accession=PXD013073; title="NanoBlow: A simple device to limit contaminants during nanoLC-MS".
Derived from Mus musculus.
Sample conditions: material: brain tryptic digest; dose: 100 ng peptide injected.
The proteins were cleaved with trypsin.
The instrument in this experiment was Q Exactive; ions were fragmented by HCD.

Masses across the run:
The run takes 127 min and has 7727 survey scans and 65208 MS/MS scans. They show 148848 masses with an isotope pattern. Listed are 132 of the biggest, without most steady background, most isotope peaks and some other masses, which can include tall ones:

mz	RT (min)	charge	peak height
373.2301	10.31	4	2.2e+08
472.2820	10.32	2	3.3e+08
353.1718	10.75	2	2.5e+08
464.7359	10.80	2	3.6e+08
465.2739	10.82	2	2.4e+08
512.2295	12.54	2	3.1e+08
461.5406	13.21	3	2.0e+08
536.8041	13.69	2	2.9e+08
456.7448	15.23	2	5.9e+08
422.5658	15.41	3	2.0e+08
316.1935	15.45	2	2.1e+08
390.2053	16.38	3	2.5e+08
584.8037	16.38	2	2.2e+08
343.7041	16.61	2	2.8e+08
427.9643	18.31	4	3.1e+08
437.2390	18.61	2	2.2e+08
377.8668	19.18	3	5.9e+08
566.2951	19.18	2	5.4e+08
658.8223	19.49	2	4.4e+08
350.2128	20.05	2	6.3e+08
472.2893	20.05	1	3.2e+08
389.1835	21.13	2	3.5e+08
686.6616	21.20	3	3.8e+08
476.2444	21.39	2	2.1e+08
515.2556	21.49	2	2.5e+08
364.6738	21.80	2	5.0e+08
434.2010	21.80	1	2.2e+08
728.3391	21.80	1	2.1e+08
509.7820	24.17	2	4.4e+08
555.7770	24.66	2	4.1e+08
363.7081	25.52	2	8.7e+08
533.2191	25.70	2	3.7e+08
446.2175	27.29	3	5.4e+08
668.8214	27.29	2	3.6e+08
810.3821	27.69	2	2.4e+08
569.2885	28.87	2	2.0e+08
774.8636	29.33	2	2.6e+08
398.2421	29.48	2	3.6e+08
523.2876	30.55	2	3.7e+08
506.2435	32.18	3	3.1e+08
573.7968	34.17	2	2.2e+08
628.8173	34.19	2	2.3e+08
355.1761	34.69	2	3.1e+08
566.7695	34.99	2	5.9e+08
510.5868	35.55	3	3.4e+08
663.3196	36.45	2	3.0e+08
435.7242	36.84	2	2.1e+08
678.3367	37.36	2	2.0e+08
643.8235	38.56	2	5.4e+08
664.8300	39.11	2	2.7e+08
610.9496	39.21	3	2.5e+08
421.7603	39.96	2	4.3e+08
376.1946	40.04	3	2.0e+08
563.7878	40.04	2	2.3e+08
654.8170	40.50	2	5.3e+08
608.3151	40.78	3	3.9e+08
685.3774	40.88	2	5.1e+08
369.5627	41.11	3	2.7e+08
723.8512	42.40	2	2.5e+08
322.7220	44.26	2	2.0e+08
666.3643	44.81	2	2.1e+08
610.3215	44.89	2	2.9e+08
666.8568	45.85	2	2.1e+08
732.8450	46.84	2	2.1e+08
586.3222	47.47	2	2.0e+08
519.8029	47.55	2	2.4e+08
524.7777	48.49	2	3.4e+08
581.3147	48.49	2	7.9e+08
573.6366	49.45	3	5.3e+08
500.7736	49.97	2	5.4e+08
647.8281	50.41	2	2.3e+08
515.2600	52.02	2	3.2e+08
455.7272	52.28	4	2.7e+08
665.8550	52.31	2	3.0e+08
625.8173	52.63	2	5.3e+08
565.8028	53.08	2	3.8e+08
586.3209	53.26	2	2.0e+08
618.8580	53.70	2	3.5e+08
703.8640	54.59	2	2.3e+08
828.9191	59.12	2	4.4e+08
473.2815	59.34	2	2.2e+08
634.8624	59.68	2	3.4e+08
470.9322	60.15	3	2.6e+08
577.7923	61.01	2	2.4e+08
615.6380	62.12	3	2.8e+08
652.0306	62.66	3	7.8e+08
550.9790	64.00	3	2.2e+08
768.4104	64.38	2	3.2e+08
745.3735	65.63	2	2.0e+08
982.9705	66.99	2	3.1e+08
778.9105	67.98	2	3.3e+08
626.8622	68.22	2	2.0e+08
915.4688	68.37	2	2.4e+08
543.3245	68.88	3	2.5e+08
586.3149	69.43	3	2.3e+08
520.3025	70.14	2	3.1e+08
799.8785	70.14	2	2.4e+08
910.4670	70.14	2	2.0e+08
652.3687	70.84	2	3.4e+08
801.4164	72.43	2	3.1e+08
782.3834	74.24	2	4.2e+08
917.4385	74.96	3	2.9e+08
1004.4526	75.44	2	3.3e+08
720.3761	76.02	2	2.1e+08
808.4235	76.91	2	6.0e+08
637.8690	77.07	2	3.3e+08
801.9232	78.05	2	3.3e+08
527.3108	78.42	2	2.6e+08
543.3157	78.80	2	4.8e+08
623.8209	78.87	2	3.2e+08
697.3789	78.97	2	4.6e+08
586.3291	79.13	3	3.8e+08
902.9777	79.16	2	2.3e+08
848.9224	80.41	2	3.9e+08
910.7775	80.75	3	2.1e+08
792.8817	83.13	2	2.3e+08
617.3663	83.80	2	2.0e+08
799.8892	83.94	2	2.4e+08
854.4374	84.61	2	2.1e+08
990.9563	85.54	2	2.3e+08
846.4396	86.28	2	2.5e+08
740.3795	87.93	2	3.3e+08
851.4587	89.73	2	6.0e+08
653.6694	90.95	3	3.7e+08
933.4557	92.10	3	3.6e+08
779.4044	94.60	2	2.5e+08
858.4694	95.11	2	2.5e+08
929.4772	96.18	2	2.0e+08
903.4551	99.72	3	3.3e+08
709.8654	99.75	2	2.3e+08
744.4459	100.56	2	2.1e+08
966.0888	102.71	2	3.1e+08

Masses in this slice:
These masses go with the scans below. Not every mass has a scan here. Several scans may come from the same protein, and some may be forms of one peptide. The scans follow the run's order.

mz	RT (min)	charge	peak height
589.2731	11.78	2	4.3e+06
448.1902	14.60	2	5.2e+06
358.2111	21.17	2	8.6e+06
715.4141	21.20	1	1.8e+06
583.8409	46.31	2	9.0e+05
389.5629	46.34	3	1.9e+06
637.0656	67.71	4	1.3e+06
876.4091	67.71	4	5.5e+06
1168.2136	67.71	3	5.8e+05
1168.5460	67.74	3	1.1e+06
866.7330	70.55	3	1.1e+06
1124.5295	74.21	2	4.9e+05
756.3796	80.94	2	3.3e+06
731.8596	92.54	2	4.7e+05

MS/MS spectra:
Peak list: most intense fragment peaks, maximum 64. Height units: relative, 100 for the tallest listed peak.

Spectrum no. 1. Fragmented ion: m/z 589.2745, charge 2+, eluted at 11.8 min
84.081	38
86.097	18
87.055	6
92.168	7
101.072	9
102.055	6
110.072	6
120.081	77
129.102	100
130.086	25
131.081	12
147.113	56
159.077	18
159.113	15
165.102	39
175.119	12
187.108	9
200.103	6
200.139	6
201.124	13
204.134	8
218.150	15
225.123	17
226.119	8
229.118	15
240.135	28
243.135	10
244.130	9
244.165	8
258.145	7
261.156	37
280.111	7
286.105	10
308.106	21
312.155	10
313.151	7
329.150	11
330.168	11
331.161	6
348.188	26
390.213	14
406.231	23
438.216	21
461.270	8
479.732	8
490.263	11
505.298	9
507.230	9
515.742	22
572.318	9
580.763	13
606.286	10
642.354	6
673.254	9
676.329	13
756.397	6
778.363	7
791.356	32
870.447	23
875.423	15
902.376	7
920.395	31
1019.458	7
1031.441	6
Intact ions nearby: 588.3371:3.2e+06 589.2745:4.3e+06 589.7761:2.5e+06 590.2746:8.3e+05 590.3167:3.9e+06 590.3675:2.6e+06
Top hit: FC[+57.0215]NNHVSTAK (99%)
From: Phospholipid-transporting ATPase IA (Atp8a1, P70704)
Annotated peaks:
84.081: imm. K-NH3
87.055: imm. N
110.072: imm. H
120.081: imm. F
129.102: y1-H2O
130.086: y1-NH3
147.113: y1
200.139: y2-H2O
201.124: y2-NH3
218.150: y2
280.111: a2
308.106: b2
406.231: y4
505.298: y5
507.230: y9-NH3^2
515.742: y9^2
580.763: prec-NH3^2
642.354: y6
673.254: b5
756.397: y7
870.447: y8
1031.441: b9

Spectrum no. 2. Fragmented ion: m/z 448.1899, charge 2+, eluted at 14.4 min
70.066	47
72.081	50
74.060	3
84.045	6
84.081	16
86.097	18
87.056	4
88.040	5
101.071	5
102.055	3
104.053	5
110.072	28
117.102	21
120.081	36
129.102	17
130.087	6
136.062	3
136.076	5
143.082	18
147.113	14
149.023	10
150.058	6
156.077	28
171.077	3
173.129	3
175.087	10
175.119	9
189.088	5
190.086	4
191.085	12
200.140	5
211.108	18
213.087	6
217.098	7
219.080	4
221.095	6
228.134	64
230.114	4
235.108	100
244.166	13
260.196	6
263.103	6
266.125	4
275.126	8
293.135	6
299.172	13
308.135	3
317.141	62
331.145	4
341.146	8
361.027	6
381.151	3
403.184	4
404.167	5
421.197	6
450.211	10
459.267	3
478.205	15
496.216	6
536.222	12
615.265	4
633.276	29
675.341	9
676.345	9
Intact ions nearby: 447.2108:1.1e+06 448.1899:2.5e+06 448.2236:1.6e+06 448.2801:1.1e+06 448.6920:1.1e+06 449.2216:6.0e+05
Top hit: DFPDQHH (95%)
From: NADH dehydrogenase [ubiquinone] 1 beta subcomplex subunit 6 (Ndufb6, Q3UIU2)
Annotated peaks:
70.066: imm. P
84.045: imm. Q-NH3
88.040: a1
101.071: imm. Q
110.072: imm. H
120.081: imm. F
156.077: y1
213.087: internal PD
235.108: a2
263.103: b2
266.125: internal QH
275.126: y2-H2O
293.135: y2
308.135: y5-H2O^2
317.141: y5^2
341.146: internal PDQ
381.151: internal DQH
403.184: y3-H2O
404.167: y3-NH3
421.197: y3
478.205: internal PDQH
536.222: y4
615.265: y5-H2O
633.276: y5

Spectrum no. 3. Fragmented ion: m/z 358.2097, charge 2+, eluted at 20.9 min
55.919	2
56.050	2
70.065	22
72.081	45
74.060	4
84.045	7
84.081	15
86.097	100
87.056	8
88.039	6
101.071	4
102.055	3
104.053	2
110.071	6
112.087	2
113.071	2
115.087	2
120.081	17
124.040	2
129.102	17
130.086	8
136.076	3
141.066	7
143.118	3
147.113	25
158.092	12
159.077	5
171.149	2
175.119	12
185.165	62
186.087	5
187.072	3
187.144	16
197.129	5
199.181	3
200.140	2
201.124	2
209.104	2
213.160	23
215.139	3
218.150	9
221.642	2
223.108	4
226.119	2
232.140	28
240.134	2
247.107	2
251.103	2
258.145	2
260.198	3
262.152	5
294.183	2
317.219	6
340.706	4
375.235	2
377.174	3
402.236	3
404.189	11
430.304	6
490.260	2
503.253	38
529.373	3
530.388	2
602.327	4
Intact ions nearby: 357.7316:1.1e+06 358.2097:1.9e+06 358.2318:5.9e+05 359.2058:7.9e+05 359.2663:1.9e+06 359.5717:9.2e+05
Top hit: LVVGDGR (95%)
From: Protein-L-isoaspartate(D-aspartate) O-methyltransferase (Pcmt1, P23506)
Annotated peaks:
72.081: imm. V
86.097: imm. L/I
88.039: imm. D
112.087: imm. R-NH3
158.092: y1-NH3
175.119: y1
185.165: a2
213.160: b2
232.140: y2
404.189: y4
503.253: y5
602.327: y6

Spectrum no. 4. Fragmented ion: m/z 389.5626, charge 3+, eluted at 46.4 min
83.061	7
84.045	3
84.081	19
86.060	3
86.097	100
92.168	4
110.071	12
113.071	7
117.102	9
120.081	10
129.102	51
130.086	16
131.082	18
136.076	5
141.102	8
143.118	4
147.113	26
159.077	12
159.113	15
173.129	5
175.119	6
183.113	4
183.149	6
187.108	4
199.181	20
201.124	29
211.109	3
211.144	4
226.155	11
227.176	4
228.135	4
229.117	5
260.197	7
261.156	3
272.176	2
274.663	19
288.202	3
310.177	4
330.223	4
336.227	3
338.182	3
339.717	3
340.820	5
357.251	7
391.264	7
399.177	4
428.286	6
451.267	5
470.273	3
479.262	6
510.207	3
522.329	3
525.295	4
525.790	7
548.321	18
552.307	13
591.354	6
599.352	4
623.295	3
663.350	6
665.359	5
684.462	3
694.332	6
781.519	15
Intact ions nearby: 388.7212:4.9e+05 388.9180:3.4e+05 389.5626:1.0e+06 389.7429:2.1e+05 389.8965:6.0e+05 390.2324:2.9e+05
Top hit: VQFNHIAPLK (99%)
From: Contactin-associated protein-like 2 (Cntnap2, Q9CPW0)
Annotated peaks:
84.045: imm. Q-NH3
84.081: imm. K-NH3
86.097: imm. L/I
110.071: imm. H
120.081: imm. F
129.102: y1-H2O
130.086: y1-NH3
147.113: y1
211.109: b2-NH3
228.135: b2
260.197: y2
339.717: y6^2
357.251: y3
399.177: internal FNH
428.286: y4
470.273: y8^2
525.790: y9-NH3^2

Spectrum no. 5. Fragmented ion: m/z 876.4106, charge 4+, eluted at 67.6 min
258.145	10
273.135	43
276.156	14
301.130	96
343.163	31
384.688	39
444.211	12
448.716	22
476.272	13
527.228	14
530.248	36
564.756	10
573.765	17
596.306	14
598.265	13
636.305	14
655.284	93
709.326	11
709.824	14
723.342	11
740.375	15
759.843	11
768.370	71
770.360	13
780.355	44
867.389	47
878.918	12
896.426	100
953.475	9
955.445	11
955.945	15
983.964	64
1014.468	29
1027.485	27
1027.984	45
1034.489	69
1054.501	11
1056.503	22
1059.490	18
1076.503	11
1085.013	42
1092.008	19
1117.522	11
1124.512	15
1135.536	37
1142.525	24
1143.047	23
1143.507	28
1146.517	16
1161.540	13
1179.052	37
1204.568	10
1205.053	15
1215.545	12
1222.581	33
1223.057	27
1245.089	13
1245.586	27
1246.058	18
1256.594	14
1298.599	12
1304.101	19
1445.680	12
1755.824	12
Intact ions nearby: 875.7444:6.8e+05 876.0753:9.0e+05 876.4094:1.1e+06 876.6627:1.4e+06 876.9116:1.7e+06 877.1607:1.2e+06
Top hit: HYPEAGIQYSSTTTGDGRPLDIEFSGSC[+57.0215]SLEK (99%)
From: NADH dehydrogenase [ubiquinone] 1 alpha subcomplex subunit 10, mitochondrial (Ndufa10, Q99LC3)
Annotated peaks:
258.145: y2-H2O
273.135: a2
276.156: y2
301.130: b2
384.688: b7^2
448.716: b8^2
476.272: y4
527.228: b4
530.248: b9^2
564.756: b10-H2O^2
573.765: b10^2
596.306: internal PEAGIQ
598.265: b5
636.305: y5
655.284: b6
709.326: b13-H2O^2
709.824: b13-NH3^2
723.342: y6
740.375: a7
759.843: b14-H2O^2
768.370: b7
780.355: y7
867.389: y8
896.426: b8
955.445: y17^2
955.945: y17^2 isotope
983.964: y18^2
1014.468: y9
1034.489: y19^2
1059.490: b9
1076.503: b30^3
1085.013: y20^2
1135.536: y21^2
1143.507: y10
1146.517: b10
1179.052: y22^2
1215.545: b11-H2O
1222.581: y23^2
1245.089: b23^2
1245.586: b23^2 isotope
1256.594: y11
1304.101: y24^2

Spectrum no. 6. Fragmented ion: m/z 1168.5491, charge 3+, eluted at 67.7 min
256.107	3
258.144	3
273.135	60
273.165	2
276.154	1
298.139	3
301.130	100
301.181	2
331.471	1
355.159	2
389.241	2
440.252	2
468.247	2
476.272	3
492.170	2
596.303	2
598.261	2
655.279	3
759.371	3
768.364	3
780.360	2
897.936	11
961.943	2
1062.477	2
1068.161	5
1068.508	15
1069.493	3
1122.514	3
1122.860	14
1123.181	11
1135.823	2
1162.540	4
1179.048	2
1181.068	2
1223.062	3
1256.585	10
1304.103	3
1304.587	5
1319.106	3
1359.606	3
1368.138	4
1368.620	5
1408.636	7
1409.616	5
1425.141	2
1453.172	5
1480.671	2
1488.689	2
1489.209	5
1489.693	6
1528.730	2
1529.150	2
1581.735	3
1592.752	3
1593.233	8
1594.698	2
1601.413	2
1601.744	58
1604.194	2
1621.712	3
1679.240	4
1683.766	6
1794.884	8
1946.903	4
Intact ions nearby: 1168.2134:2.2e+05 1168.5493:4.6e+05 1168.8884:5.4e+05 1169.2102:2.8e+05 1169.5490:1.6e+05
Relative to scan 5, this peptide measures about 1.01 Da heavier. Recurring here: scan 5's b6, b7, y2, y4, y7, y11, y22^2 and y24^2.
Top hit: HYPEAGIQ[+0.9840]YSSTTTGDGRPLDIEFSGSC[+57.0215]SLEK (55%); HYPEAGIQYSSTTTGDGRPLDIEFSGSC[+57.0215]SLEK as its M+1 isotope (15%)
From: NADH dehydrogenase [ubiquinone] 1 alpha subcomplex subunit 10, mitochondrial (Ndufa10, Q99LC3), if the peptide is right
Annotated peaks (first sequence):
258.144: y2-H2O
273.135: a2
276.154: y2
298.139: internal PEA
301.130: b2
355.159: internal PEAG
389.241: y3
468.247: internal PEAGI
476.272: y4
598.261: b5
655.279: b6
768.364: b7
780.360: y7
897.936: y16^2
961.943: b18^2
1162.540: prec-H2O^3
1179.048: y22^2
1181.068: b22^2
1256.585: y11
1304.103: y24^2
1319.106: b24^2
1359.606: y25-H2O^2
1368.620: y25^2
1425.141: y26^2
1480.671: y28-NH3^2
1489.209: y28^2
1581.735: y14
1593.233: y30-H2O^2
1594.698: b15
1679.240: b31^2
1683.766: y31^2
1794.884: y16

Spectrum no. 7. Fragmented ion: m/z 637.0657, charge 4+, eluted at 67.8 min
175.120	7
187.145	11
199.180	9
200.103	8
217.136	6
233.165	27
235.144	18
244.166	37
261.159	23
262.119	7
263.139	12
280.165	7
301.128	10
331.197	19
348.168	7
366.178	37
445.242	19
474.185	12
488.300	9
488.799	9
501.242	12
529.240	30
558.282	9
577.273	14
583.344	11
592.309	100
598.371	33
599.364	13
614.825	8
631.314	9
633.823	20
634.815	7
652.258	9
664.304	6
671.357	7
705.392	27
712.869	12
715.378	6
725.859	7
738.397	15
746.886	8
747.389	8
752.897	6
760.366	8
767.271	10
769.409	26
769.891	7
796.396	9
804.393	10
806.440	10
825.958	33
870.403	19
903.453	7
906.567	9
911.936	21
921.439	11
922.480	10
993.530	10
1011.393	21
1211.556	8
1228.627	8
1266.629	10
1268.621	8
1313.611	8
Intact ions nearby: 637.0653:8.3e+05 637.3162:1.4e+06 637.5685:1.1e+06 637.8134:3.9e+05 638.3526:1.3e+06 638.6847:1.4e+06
Top hit: LDHYPAVGYHLPSSSDTLFNSPK (99%)
From: Contactin-associated protein-like 2 (Cntnap2, Q9CPW0)
Annotated peaks:
233.165: internal LF-CO
244.166: y2
261.159: internal LF
262.119: internal FN
301.128: internal HY
331.197: y3
348.168: b3-H2O
366.178: b3
445.242: y4
474.185: internal PSSSD
501.242: a4
529.240: b4
577.273: b10^2
592.309: y5
705.392: y6
725.859: b13^2
760.366: b14-H2O^2
796.396: b7
806.440: y7
870.403: b16^2
903.453: y8-H2O
1266.629: b11

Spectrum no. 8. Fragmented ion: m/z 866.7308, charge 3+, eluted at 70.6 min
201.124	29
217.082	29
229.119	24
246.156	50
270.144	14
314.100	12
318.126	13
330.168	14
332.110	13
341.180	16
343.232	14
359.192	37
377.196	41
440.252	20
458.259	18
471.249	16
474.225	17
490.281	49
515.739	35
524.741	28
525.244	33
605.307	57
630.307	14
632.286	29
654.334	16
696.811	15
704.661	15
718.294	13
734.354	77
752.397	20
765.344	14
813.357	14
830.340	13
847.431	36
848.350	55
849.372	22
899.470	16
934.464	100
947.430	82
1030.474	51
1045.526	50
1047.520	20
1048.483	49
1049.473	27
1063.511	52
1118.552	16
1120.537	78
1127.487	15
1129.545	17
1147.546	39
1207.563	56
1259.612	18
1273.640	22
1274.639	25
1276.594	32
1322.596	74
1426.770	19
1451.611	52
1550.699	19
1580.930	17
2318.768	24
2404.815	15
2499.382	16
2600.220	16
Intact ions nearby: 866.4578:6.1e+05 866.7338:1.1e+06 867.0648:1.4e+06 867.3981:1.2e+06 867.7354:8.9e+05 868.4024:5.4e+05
Top hit: KTEDSASEVTVEDSGESLEDLMAR (99%)
From: Ubiquitin-like modifier-activating enzyme 5 (Uba5, Q8VE47)
Annotated peaks:
201.124: internal VT
217.082: internal SE
229.119: internal EV
246.156: y2
314.100: internal EDS-H2O
330.168: internal EVT
332.110: internal EDS
341.180: b3-H2O
359.192: b3
377.196: y3
474.225: b4
490.281: y4
515.739: b10-H2O^2
524.741: b10^2
525.244: b10^2 isotope
605.307: y5
632.286: b6
734.354: y6
830.340: b8-H2O
847.431: y7
848.350: b8
934.464: y8
947.430: b9
1030.474: b10-H2O
1048.483: b10
1063.511: y9
1120.537: y10
1129.545: b11-H2O
1147.546: b11
1207.563: y11
1276.594: b12
1322.596: y12
1451.611: y13
1550.699: y14

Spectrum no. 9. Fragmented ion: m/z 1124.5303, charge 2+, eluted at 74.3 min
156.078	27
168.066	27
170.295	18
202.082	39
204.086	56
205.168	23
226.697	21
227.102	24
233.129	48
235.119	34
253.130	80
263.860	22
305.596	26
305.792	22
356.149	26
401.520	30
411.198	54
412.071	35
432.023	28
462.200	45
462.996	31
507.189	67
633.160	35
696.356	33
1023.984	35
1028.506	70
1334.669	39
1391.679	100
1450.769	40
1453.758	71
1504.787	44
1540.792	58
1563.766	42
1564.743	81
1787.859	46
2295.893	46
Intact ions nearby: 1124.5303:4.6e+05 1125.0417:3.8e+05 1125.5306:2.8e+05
Top hit: SNPYMDSPQSIGFQATISAPH (90%)
From: Protein-L-isoaspartate(D-aspartate) O-methyltransferase (Pcmt1, P23506)
Annotated peaks:
156.078: y1
202.082: b2
235.119: y2-H2O
253.130: y2
411.198: y4
462.200: b4
507.189: internal PYMD
696.356: y7
1023.984: y19^2
1028.506: y10
1453.758: y14
1540.792: y15

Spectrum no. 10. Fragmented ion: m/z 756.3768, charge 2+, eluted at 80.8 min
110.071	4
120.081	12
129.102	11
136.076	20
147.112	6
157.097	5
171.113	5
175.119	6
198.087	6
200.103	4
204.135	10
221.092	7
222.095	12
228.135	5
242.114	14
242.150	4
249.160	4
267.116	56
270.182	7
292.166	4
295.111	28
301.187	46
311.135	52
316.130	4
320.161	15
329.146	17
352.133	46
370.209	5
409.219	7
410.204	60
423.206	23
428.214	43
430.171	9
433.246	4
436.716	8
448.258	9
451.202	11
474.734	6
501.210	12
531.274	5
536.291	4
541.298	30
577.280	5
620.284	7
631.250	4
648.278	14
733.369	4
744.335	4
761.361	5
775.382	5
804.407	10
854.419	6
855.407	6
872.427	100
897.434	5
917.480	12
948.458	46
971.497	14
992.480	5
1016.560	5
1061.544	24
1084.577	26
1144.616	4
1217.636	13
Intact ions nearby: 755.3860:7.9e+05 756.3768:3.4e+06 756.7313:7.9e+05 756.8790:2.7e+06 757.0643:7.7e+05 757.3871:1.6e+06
Top hit: MYGVLPW[+31.9898]NAFPGK (85%)
From: Myelin proteolipid protein (Plp1, P60202)
Annotated peaks:
120.081: imm. F
129.102: y1-H2O
136.076: imm. Y
147.112: y1
204.135: y2
267.116: a2
270.182: internal GVL
295.111: b2
301.187: y3
320.161: internal YGV
352.133: b3
423.206: a4
430.171: internal PW[+31.9898]N
433.246: internal YGVL
448.258: y4
451.202: b4
474.734: y8^2
501.210: internal PW[+31.9898]NA
531.274: y9^2
648.278: internal PW[+31.9898]NAF
948.458: y8
1061.544: y9
1217.636: y11

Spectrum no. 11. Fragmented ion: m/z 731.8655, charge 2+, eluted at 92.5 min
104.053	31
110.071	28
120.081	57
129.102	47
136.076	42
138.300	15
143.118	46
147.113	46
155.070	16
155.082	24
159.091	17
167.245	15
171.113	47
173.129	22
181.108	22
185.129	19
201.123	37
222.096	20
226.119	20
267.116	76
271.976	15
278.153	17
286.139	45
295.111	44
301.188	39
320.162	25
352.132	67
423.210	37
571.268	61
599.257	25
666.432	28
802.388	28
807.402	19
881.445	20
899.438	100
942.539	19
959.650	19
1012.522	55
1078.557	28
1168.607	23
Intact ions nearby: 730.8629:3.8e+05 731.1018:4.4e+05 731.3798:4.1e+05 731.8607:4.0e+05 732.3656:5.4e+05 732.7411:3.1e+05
Compared with scan 10, the neutral mass is about 49.02 Da lighter. The peaks in common include scan 10's b2, b3, y1 and y3. Shifted by that mass: that scan's y8 to 899.438, y9 to 1012.522, y11 to 1168.607.
Top hit: MYGVLPWN[-17.0265]AFPGK (70%)
From: Myelin proteolipid protein (Plp1, P60202), if the peptide is right
Annotated peaks:
104.053: imm. M
120.081: imm. F
129.102: y1-H2O
136.076: imm. Y
147.113: y1
155.082: internal PG
159.091: imm. W
267.116: a2
295.111: b2
301.188: y3
320.162: internal YGV
352.132: b3
599.257: internal PWN[-17.0265]AF
802.388: y7
899.438: y8
1012.522: y9
1168.607: y11

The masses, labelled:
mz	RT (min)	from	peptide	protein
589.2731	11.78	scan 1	FC[+57.0215]NNHVSTAK	Atp8a1
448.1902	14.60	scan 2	DFPDQHH	Ndufb6
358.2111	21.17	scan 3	LVVGDGR	Pcmt1
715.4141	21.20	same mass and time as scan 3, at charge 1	LVVGDGR	Pcmt1
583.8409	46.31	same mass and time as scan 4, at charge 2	VQFNHIAPLK	Cntnap2
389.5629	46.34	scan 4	VQFNHIAPLK	Cntnap2
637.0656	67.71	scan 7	LDHYPAVGYHLPSSSDTLFNSPK	Cntnap2
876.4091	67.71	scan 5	HYPEAGIQYSSTTTGDGRPLDIEFSGSC[+57.0215]SLEK	Ndufa10
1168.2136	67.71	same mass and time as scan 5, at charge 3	HYPEAGIQYSSTTTGDGRPLDIEFSGSC[+57.0215]SLEK	Ndufa10
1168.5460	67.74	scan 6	HYPEAGIQ[+0.9840]YSSTTTGDGRPLDIEFSGSC[+57.0215]SLEK (uncertain)	Ndufa10, if the peptide is right
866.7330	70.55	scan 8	KTEDSASEVTVEDSGESLEDLMAR	Uba5
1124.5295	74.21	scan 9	SNPYMDSPQSIGFQATISAPH	Pcmt1
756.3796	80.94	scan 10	MYGVLPW[+31.9898]NAFPGK	Plp1
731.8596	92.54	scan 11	MYGVLPWN[-17.0265]AFPGK (uncertain)	Plp1, if the peptide is right

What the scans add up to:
- Scans 3 and 9: 2 peptides of Protein-L-isoaspartate(D-aspartate) O-methyltransferase (Pcmt1, P23506). These scans cover residues 43-63 and 138-144 of its 227 residues.
- Scans 4 and 7: 2 peptides of Contactin-associated protein-like 2 (Cntnap2, Q9CPW0). These scans cover residues 1129-1151 and 1183-1192 of its 1332 residues.